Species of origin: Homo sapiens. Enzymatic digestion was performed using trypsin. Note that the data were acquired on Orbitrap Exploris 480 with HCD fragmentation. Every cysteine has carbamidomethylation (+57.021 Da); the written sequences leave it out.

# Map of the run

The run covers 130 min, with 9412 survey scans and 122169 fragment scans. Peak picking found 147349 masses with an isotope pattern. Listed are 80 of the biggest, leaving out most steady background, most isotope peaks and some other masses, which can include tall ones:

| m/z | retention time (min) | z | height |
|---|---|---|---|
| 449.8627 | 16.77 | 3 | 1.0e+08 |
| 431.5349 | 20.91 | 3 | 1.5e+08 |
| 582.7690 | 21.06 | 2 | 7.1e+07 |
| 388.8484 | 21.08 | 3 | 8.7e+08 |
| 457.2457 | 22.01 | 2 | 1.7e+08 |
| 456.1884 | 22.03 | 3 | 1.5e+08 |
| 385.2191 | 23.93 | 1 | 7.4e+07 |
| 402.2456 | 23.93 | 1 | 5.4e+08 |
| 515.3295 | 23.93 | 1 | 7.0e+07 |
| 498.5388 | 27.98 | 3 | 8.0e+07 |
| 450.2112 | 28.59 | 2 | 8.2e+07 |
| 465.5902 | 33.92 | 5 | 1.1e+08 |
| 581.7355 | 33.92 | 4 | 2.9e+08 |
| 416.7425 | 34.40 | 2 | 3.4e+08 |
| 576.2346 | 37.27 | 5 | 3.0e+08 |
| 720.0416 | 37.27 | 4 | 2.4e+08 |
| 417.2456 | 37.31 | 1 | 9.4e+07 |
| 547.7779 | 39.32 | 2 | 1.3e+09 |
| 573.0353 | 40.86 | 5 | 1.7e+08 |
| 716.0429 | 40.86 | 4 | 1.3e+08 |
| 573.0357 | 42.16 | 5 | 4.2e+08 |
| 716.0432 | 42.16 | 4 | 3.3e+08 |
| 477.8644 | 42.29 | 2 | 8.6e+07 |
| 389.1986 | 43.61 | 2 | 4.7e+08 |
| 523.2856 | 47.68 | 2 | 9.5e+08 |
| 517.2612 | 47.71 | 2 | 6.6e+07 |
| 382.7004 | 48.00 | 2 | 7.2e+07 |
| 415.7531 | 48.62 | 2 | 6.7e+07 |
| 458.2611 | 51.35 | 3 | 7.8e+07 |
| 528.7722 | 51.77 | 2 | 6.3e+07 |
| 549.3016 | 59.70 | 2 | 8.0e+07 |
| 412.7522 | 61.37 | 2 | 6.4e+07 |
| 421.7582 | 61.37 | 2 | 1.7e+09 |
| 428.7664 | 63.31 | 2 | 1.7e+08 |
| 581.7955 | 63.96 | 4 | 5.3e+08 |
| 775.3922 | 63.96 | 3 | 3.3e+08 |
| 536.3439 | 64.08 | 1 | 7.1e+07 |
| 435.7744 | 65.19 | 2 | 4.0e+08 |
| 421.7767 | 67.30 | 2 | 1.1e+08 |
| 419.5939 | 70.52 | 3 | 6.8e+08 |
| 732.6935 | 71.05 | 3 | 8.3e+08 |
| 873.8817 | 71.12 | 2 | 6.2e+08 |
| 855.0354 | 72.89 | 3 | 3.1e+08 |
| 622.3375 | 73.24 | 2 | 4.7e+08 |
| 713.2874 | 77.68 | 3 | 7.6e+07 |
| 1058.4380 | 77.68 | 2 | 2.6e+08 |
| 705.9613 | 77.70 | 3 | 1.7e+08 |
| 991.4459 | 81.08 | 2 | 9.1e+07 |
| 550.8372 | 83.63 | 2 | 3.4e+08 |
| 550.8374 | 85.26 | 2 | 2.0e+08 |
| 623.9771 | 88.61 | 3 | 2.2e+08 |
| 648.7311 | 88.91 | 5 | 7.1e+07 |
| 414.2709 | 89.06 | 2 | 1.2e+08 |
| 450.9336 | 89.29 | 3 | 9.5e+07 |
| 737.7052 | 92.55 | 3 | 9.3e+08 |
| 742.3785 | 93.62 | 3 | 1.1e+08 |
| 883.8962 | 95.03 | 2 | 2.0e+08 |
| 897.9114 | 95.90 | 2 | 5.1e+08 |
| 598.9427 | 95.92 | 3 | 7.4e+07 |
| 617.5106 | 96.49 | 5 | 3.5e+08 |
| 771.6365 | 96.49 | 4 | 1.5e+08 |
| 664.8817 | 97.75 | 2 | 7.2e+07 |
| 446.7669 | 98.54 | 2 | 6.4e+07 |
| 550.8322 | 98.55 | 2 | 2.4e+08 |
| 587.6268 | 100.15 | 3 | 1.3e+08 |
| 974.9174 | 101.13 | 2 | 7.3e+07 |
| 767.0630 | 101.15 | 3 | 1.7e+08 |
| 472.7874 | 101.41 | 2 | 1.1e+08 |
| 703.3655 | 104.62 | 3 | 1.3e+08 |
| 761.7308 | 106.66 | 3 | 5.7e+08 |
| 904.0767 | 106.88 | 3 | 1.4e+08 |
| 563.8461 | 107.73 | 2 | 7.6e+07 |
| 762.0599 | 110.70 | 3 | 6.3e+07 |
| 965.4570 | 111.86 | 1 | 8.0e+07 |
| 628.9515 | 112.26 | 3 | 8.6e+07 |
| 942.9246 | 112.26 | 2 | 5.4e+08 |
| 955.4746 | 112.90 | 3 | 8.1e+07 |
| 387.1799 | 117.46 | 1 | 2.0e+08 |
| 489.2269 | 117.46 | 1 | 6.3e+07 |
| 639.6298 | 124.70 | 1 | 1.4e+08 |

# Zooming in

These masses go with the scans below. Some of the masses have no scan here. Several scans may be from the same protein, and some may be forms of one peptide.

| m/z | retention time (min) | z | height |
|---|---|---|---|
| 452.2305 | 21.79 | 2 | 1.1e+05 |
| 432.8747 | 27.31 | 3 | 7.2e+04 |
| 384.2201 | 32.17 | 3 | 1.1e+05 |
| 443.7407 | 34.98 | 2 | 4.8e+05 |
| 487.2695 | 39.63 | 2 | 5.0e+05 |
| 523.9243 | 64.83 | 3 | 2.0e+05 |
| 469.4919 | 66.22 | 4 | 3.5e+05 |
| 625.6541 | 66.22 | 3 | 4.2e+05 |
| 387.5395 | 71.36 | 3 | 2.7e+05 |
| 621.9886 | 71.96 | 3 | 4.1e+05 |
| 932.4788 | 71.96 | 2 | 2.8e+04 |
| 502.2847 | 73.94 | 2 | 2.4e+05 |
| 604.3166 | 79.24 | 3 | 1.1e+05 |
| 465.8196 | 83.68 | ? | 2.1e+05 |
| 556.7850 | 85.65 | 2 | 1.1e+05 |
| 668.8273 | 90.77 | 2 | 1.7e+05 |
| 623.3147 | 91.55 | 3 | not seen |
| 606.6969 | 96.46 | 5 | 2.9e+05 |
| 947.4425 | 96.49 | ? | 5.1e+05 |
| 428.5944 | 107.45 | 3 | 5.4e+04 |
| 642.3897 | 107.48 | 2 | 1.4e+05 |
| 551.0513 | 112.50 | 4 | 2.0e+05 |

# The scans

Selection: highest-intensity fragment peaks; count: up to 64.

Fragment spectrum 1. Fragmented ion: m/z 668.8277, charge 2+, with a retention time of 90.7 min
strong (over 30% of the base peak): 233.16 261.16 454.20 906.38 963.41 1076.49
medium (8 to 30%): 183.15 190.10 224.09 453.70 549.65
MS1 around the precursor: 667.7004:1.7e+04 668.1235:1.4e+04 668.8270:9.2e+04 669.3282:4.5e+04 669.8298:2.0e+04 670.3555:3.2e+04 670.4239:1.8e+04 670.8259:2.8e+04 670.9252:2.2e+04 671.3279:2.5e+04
Matched peaks: {"906.38": "y(8)", "453.70": "y(8)++", "963.41": "y(9)", "1076.49": "y(10)", "261.16": "b(2)", "233.16": "a(2)"}
Call: FLLGPMEGSEEK
Reliability: 90%
Also possible: n/a
From: Pseudouridylate synthase TRUB2, mitochondrial (TRUB2, O95900)

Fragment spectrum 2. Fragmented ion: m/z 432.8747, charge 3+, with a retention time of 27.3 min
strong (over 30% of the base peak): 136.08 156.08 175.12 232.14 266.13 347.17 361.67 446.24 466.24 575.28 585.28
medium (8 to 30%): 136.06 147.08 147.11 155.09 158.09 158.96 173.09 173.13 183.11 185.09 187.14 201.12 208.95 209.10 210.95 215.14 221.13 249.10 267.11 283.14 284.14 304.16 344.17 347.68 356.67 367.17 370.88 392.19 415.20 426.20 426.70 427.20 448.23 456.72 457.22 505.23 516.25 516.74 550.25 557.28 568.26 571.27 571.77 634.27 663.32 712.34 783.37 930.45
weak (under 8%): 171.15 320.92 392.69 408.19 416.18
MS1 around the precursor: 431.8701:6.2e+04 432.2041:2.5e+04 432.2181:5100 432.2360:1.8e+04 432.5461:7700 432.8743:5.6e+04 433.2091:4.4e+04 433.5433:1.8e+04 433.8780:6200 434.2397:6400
Matched peaks: {"175.12": "y(1)", "232.14": "y(2)", "347.17": "y(3)", "446.24": "y(4)", "575.28": "y(5)", "712.34": "y(6)", "356.67": "y(6)++", "783.37": "y(7)", "392.19": "y(7)++", "930.45": "y(8)", "516.25": "y(9)++", "266.13": "b(2)", "367.17": "b(3)", "585.28": "b(5)", "361.67": "b(6)++", "426.20": "b(7)++", "158.09": "y(1)-NH3", "557.28": "y(5)-H2O", "456.72": "y(8)-H2O++", "457.22": "y(8)-NH3++", "571.27": "y(10)-H2O++", "571.77": "y(10)-NH3++", "249.10": "b(2)-NH3", "284.14": "b(5)-H2O++", "427.20": "precursor-NH3+++", "209.10": "int. AH", "267.11": "int. HE", "426.70": "b(7)++ iso1"}
Call: HQTFAHEVDGR
Reliability: 99%
Also possible: n/a
From: Spectrin alpha chain, erythrocytic 1 (SPTA1, P02549)

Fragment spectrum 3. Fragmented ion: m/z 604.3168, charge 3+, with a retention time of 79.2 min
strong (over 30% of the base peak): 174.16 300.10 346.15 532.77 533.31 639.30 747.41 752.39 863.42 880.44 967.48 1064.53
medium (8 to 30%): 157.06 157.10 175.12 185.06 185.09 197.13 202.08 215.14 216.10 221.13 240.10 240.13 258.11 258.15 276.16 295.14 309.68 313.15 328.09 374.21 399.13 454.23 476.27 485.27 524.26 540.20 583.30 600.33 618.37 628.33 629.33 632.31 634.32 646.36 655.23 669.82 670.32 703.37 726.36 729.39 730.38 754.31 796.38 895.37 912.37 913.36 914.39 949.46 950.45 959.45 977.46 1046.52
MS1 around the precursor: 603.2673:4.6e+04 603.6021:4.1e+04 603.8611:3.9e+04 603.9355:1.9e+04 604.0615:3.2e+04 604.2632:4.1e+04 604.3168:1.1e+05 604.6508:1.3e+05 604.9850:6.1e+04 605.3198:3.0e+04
Matched peaks: {"276.16": "y(2)", "476.27": "y(4)", "639.30": "y(5)", "752.39": "y(6)", "880.44": "y(7)", "967.48": "y(8)", "1064.53": "y(9)", "532.77": "y(9)++", "583.30": "y(10)++", "646.36": "b(5)", "747.41": "b(6)", "374.21": "b(6)++", "258.15": "y(2)-H2O", "863.42": "y(7)-NH3", "949.46": "y(8)-H2O", "950.45": "y(8)-NH3", "1046.52": "y(9)-H2O", "524.26": "y(9)-NH3++", "629.33": "b(5)-NH3", "729.39": "b(6)-H2O", "730.38": "b(6)-NH3", "618.37": "a(5)", "157.10": "int. PS-CO", "185.09": "int. PS", "197.13": "int. LT-H2O", "215.14": "int. LT", "216.10": "int. SQ", "240.10": "int. EQ-H2O", "258.11": "int. EQ", "295.14": "int. PSQ-H2O", "313.15": "int. PSQ"}
Call: FKEQLTPSQIM[Dioxidation]SLEK
Reliability: 90%
Also possible: n/a
From: Transcription factor A, mitochondrial (TFAM, Q00059)

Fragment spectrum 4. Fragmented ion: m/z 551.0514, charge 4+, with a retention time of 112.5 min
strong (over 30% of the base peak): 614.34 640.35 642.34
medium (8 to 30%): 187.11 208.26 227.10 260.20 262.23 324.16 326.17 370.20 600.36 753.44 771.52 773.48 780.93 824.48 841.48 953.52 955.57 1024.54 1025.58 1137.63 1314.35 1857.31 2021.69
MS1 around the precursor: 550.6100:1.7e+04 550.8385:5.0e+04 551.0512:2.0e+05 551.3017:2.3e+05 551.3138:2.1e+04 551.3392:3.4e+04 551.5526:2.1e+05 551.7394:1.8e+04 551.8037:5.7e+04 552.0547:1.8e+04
Matched peaks: {"640.35": "y(5)", "753.44": "y(6)", "824.48": "y(7)", "953.52": "y(8)", "1024.54": "y(9)", "1137.63": "y(10)", "642.34": "b(6)", "370.20": "b(7)++", "614.34": "a(6)", "227.10": "int. PE", "324.16": "int. PPE", "326.17": "int. PEV"}
Call: SGRPPFPPEVLAEALNTHLR
Reliability: 90%
Also possible: n/a
From: tRNA pseudouridine synthase-like 1 (PUSL1, Q8N0Z8)

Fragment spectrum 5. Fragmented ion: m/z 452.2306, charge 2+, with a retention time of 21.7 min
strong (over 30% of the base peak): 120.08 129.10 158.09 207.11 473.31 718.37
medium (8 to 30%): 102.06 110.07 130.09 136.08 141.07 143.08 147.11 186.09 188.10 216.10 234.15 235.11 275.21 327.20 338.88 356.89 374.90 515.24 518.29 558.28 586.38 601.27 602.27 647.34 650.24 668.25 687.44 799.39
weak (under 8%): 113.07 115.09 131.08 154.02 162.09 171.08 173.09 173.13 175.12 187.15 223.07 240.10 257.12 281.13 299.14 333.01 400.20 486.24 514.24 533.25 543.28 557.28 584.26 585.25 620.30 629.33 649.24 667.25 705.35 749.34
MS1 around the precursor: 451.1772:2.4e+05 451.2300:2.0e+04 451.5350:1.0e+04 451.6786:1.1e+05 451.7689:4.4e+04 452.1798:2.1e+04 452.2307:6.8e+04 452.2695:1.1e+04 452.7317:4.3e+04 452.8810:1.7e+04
Matched peaks: {"147.11": "y(1)", "234.15": "y(2)", "518.29": "y(5)", "647.34": "y(6)", "718.37": "y(7)", "186.09": "b(2)", "257.12": "b(3)", "129.10": "y(1)-H2O", "130.09": "y(1)-NH3", "629.33": "y(6)-H2O", "240.10": "b(3)-NH3", "158.09": "a(2)", "102.06": "imm. E"}
Call: NAAEGNLSK
Reliability: 98%
Also possible: n/a
From: Pentatricopeptide repeat-containing protein 2, mitochondrial (PTCD2, Q8WV60)

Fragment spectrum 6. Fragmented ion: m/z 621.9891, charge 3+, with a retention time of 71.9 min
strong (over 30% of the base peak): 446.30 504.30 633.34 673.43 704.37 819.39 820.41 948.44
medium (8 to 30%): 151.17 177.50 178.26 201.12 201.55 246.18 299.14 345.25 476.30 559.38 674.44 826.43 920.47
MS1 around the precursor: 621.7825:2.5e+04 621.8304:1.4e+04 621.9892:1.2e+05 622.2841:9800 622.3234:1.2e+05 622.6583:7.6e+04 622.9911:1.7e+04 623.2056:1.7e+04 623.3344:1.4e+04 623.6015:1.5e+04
Matched peaks: {"246.18": "y(2)", "345.25": "y(3)", "446.30": "y(4)", "559.38": "y(5)", "673.43": "y(6)", "504.30": "b(4)", "633.34": "b(5)", "704.37": "b(6)", "819.39": "b(7)", "948.44": "b(8)", "476.30": "a(4)", "201.12": "int. VT"}
Call: RVTFEADENENITVVK
Reliability: 99%
Also possible: n/a
From: MICOS complex subunit MIC19 (CHCHD3, Q9NX63)

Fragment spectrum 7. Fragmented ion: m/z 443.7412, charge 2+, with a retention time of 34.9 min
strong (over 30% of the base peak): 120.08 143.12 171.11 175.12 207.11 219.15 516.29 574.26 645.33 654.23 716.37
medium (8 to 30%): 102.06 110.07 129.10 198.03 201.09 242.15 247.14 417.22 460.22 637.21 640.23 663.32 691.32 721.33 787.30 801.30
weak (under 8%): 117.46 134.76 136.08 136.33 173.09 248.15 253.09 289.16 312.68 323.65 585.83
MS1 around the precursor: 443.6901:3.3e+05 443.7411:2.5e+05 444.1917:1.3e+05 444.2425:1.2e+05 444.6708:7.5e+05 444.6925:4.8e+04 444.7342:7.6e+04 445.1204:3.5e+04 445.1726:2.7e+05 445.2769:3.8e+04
Matched peaks: {"175.12": "y(1)", "289.16": "y(2)", "417.22": "y(3)", "516.29": "y(4)", "645.33": "y(5)", "716.37": "y(6)", "171.11": "b(2)", "242.15": "b(3)", "143.12": "a(2)", "173.09": "int. AE-CO", "201.09": "int. AE", "102.06": "imm. E"}
Call: GLAEVQNR
Reliability: 99%
Also possible: n/a
From: Spectrin alpha chain, erythrocytic 1 (SPTA1, P02549)

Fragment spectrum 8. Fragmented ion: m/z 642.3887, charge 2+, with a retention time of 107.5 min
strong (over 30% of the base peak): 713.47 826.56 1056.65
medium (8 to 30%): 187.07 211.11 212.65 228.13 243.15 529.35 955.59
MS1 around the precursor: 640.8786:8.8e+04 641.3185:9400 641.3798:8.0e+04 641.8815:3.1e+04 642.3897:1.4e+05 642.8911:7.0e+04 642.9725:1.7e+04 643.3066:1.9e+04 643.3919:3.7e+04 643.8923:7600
Matched peaks: {"529.35": "y(4)", "713.47": "y(6)", "826.56": "y(7)", "955.59": "y(8)", "1056.65": "y(9)", "228.13": "b(2)", "211.11": "b(2)-NH3"}
Call: VQTEIALLLQR
Reliability: 99%
Also possible: n/a
From: Mitogen-activated protein kinase kinase kinase 7 (MAP3K7, O43318)

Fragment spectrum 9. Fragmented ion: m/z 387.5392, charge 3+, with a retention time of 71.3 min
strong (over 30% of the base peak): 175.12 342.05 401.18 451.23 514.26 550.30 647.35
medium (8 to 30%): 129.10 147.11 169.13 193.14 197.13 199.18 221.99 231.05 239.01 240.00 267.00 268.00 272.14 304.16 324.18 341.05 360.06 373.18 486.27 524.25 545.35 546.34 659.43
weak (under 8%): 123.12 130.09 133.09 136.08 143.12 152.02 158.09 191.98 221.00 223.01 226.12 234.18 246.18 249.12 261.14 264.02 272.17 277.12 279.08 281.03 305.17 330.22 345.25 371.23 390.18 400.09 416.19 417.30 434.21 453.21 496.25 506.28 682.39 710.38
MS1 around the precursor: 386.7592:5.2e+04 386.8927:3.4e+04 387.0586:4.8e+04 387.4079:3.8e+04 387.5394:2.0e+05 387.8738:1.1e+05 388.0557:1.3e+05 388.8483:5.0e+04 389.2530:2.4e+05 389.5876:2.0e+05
Matched peaks: {"175.12": "y(1)", "304.16": "y(2)", "451.23": "y(3)", "226.12": "y(3)++", "550.30": "y(4)", "647.35": "y(5)", "324.18": "y(5)++", "272.14": "b(2)", "401.18": "b(3)", "514.26": "b(4)", "710.38": "b(6)", "158.09": "y(1)-NH3", "434.21": "y(3)-NH3", "496.25": "b(4)-H2O", "249.12": "b(4)-NH3++", "373.18": "a(3)", "486.27": "a(4)", "682.39": "a(6)", "169.13": "int. PV-CO", "197.13": "int. PV", "277.12": "int. FE"}
Call: RDELPVFER
Reliability: 99%
Also possible: n/a
From: tRNA pseudouridine synthase-like 1 (PUSL1, Q8N0Z8)

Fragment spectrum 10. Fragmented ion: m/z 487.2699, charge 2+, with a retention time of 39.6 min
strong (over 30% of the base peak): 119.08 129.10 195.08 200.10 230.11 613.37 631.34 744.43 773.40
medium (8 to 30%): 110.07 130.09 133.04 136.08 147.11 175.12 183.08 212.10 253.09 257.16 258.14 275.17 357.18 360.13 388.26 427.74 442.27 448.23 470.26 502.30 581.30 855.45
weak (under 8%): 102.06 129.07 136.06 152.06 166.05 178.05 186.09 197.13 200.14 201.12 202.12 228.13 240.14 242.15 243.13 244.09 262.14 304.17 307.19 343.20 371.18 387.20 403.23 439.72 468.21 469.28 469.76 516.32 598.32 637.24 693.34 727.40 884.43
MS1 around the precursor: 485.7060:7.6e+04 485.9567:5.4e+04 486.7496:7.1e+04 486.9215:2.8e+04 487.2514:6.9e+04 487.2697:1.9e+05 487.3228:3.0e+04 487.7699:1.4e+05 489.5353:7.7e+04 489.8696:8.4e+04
Matched peaks: {"147.11": "y(1)", "275.17": "y(2)", "388.26": "y(3)", "502.30": "y(4)", "631.34": "y(5)", "744.43": "y(6)", "230.11": "b(2)", "343.20": "b(3)", "129.10": "y(1)-H2O", "130.09": "y(1)-NH3", "257.16": "y(2)-H2O", "258.14": "y(2)-NH3", "727.40": "y(6)-NH3", "855.45": "y(7)-NH3", "427.74": "y(7)-H2O++", "212.10": "b(2)-H2O", "202.12": "a(2)", "357.18": "int. LEN", "470.26": "int. LENI", "102.06": "imm. E"}
Call: TQLENIQK
Reliability: 99%
Also possible: n/a
From: Spectrin alpha chain, erythrocytic 1 (SPTA1, P02549)

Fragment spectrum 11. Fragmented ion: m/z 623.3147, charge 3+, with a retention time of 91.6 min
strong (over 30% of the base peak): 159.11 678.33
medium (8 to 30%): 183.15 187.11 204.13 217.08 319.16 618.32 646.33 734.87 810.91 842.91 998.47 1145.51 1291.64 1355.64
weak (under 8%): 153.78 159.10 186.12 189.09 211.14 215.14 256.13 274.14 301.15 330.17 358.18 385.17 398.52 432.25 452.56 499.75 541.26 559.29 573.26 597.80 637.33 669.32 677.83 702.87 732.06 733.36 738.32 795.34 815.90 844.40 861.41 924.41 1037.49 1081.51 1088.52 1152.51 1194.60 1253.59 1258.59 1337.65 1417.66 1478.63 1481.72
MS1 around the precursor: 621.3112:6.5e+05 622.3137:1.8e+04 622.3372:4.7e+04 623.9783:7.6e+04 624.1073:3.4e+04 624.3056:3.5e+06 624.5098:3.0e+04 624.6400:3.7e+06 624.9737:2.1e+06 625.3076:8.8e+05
Matched peaks: nothing assigned
Call: no peptide assigned

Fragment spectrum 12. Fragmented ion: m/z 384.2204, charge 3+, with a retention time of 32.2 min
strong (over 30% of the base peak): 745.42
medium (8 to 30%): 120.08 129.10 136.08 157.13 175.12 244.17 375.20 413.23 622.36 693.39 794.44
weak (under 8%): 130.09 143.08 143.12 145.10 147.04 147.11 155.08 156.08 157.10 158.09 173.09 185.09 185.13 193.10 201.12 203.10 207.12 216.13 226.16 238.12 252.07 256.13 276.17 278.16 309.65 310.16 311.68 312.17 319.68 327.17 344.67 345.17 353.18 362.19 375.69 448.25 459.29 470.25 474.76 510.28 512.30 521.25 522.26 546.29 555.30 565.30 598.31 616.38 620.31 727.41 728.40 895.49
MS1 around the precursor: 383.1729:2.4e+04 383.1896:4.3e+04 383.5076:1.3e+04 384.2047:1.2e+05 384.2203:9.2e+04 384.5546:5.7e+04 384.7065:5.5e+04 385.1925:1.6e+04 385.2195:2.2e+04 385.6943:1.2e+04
Matched peaks: {"147.11": "y(1)", "244.17": "y(2)", "459.29": "y(4)", "622.36": "y(5)", "311.68": "y(5)++", "693.39": "y(6)", "794.44": "y(7)", "895.49": "y(8)", "448.25": "y(8)++", "185.13": "b(2)", "129.10": "y(1)-H2O", "130.09": "y(1)-NH3", "226.16": "y(2)-H2O", "474.76": "y(9)-H2O++", "510.28": "y(10)-H2O++", "157.13": "a(2)", "136.08": "imm. Y"}
Call: IAATTAYSKPK
Reliability: 99%
Also possible: n/a
From: Mitogen-activated protein kinase kinase kinase 7 (MAP3K7, O43318)

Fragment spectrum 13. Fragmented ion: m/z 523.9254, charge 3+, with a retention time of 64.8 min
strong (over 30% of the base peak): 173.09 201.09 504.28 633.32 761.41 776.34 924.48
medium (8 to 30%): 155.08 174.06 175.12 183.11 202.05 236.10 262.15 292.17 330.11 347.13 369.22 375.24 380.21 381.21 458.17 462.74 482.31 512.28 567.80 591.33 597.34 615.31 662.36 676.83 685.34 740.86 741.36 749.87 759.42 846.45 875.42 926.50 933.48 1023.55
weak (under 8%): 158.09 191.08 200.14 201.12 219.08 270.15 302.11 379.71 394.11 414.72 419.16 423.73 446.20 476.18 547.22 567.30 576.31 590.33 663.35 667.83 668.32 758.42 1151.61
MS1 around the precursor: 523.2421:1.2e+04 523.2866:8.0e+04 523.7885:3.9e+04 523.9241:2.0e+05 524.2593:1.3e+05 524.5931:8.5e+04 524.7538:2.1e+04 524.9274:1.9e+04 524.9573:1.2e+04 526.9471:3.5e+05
Matched peaks: {"175.12": "y(1)", "262.15": "y(2)", "375.24": "y(3)", "504.28": "y(4)", "633.32": "y(5)", "761.41": "y(6)", "381.21": "y(6)++", "924.48": "y(7)", "462.74": "y(7)++", "1023.55": "y(8)", "512.28": "y(8)++", "1151.61": "y(9)", "576.31": "y(9)++", "685.34": "y(10)++", "749.87": "y(11)++", "201.09": "b(2)", "419.16": "b(3)", "547.22": "b(4)", "158.09": "y(1)-NH3", "615.31": "y(5)-H2O", "567.30": "y(9)-H2O++", "567.80": "y(9)-NH3++", "676.83": "y(10)-NH3++", "740.86": "y(11)-H2O++", "741.36": "y(11)-NH3++", "173.09": "a(2)", "183.11": "int. IS-H2O", "201.12": "int. IS", "292.17": "int. YK", "347.13": "int. W[Dioxidation]Q", "446.20": "int. W[Dioxidation]QV", "458.17": "int. EW[Dioxidation]Q-H2O", "476.18": "int. EW[Dioxidation]Q"}
Call: AEW[Dioxidation]QVYKEEISR
Reliability: 90%
Also possible: n/a
From: Transcription factor A, mitochondrial (TFAM, Q00059)

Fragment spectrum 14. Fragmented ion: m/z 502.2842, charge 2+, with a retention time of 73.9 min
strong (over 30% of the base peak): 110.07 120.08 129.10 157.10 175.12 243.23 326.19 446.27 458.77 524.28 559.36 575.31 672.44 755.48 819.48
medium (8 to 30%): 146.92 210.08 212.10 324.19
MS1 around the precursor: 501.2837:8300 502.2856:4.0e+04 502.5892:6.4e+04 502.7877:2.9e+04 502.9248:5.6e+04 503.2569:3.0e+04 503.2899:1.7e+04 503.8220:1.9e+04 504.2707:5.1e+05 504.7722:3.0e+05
Matched peaks: {"175.12": "y(1)", "446.27": "y(4)", "559.36": "y(5)", "672.44": "y(6)", "819.48": "y(7)", "458.77": "y(8)++", "755.48": "y(7)-CH4SO", "157.10": "a(2)"}
Call: SPM[Oxidation]LITGIR
Reliability: 99%
Also possible: n/a
From: Pseudouridylate synthase TRUB2, mitochondrial (TRUB2, O95900)

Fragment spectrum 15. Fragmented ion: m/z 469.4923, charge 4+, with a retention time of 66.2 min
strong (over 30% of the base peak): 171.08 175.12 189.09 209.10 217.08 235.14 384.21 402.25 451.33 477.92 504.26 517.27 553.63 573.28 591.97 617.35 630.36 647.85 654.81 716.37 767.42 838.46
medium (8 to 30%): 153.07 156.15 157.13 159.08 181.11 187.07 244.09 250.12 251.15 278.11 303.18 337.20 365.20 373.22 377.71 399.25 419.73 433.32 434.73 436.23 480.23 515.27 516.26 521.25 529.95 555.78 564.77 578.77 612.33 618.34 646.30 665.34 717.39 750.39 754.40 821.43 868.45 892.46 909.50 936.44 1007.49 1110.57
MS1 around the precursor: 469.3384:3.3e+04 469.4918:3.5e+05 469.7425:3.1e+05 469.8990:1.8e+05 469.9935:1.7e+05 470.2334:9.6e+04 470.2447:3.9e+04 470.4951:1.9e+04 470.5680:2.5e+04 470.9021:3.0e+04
Matched peaks: {"175.12": "y(1)", "303.18": "y(2)", "402.25": "y(3)", "517.27": "y(4)", "630.36": "y(5)", "767.42": "y(6)", "384.21": "y(6)++", "838.46": "y(7)", "419.73": "y(7)++", "909.50": "y(8)", "1110.57": "y(10)", "555.78": "y(10)++", "612.33": "y(11)++", "647.85": "y(12)++", "716.37": "y(13)++", "477.92": "y(13)+++", "529.95": "y(15)+++", "553.63": "y(16)+++", "591.97": "y(17)+++", "217.08": "b(2)", "750.39": "y(6)-NH3", "821.43": "y(7)-NH3", "892.46": "y(8)-NH3", "189.09": "a(2)", "159.08": "int. DA-CO", "181.11": "int. HA-CO", "187.07": "int. DA", "209.10": "int. HA", "244.09": "int. DAG", "251.15": "int. HL", "365.20": "int. AGVH"}
Call: TDAGVHALSNAAHLDVQR
Reliability: 99%
Also possible: n/a
From: tRNA pseudouridine synthase-like 1 (PUSL1, Q8N0Z8)

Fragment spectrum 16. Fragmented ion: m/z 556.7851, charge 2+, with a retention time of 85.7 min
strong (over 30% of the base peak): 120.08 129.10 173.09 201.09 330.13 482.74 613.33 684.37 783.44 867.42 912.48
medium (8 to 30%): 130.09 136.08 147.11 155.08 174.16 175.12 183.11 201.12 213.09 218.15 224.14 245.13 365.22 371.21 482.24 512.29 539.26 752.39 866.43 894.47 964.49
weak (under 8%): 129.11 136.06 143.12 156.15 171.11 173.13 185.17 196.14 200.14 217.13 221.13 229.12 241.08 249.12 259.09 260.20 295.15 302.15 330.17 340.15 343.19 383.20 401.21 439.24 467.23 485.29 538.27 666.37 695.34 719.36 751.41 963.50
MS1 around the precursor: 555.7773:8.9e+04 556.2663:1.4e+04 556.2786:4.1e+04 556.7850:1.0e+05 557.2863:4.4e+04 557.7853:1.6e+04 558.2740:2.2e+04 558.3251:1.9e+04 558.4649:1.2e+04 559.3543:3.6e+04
Matched peaks: {"147.11": "y(1)", "218.15": "y(2)", "365.22": "y(3)", "613.33": "y(5)", "684.37": "y(6)", "783.44": "y(7)", "912.48": "y(8)", "201.09": "b(2)", "330.13": "b(3)", "129.10": "y(1)-H2O", "130.09": "y(1)-NH3", "200.14": "y(2)-H2O", "201.12": "y(2)-NH3", "666.37": "y(6)-H2O", "894.47": "y(8)-H2O", "173.09": "a(2)", "143.12": "int. VA-CO", "171.11": "int. VA", "221.13": "int. TF-CO", "229.12": "int. EV", "241.08": "int. EE-H2O", "249.12": "int. TF", "259.09": "int. EE", "295.15": "int. FF", "467.23": "int. ATFF", "120.08": "imm. F"}
Call: AEEVATFFAK
Reliability: 99%
Also possible: n/a
From: DNA topoisomerase 1 (TOP1, P11387)

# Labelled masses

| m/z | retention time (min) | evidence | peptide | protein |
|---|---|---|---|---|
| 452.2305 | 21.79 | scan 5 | NAAEGNLSK | PTCD2 |
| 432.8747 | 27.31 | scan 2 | HQTFAHEVDGR | SPTA1 |
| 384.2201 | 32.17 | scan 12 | IAATTAYSKPK | MAP3K7 |
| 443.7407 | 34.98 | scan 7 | GLAEVQNR | SPTA1 |
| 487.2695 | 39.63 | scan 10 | TQLENIQK | SPTA1 |
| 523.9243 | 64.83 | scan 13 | AEW[Dioxidation]QVYKEEISR | TFAM |
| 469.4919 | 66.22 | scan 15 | TDAGVHALSNAAHLDVQR | PUSL1 |
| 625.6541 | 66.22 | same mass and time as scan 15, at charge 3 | TDAGVHALSNAAHLDVQR | PUSL1 |
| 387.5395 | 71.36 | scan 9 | RDELPVFER | PUSL1 |
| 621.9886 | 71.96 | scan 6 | RVTFEADENENITVVK | CHCHD3 |
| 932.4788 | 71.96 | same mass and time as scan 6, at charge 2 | RVTFEADENENITVVK | CHCHD3 |
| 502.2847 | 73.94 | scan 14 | SPM[Oxidation]LITGIR | TRUB2 |
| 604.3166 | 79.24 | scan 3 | FKEQLTPSQIM[Dioxidation]SLEK | TFAM |
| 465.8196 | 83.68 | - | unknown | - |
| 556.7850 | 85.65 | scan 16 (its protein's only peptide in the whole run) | AEEVATFFAK | TOP1 (rests on one peptide) |
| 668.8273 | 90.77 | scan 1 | FLLGPMEGSEEK | TRUB2 |
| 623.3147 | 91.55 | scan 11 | unknown | - |
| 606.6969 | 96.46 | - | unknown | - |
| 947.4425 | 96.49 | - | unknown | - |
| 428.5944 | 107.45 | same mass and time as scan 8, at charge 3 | VQTEIALLLQR | MAP3K7 |
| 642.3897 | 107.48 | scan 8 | VQTEIALLLQR | MAP3K7 |
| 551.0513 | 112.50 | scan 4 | SGRPPFPPEVLAEALNTHLR | PUSL1 |

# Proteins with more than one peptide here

- Scans 1 and 14: 2 peptides of Pseudouridylate synthase TRUB2, mitochondrial (TRUB2, O95900). These scans cover residues 52-63 and 204-212 of its 331 residues.
- Scans 2, 7 and 10: 3 peptides of Spectrin alpha chain, erythrocytic 1 (SPTA1, P02549). These scans cover residues 635-642, 718-725 and 1541-1551 of its 2419 residues.
- Scans 3 and 13: 2 peptides of Transcription factor A, mitochondrial (TFAM, Q00059). These scans cover residues 105-131 of its 246 residues.
- Scans 4, 9 and 15: 3 peptides of tRNA pseudouridine synthase-like 1 (PUSL1, Q8N0Z8). These scans cover residues 65-82, 84-103 and 141-149 of its 303 residues.
- Scans 8 and 12: 2 peptides of Mitogen-activated protein kinase kinase kinase 7 (MAP3K7, O43318). These scans cover residues 399-409 and 536-546 of its 606 residues.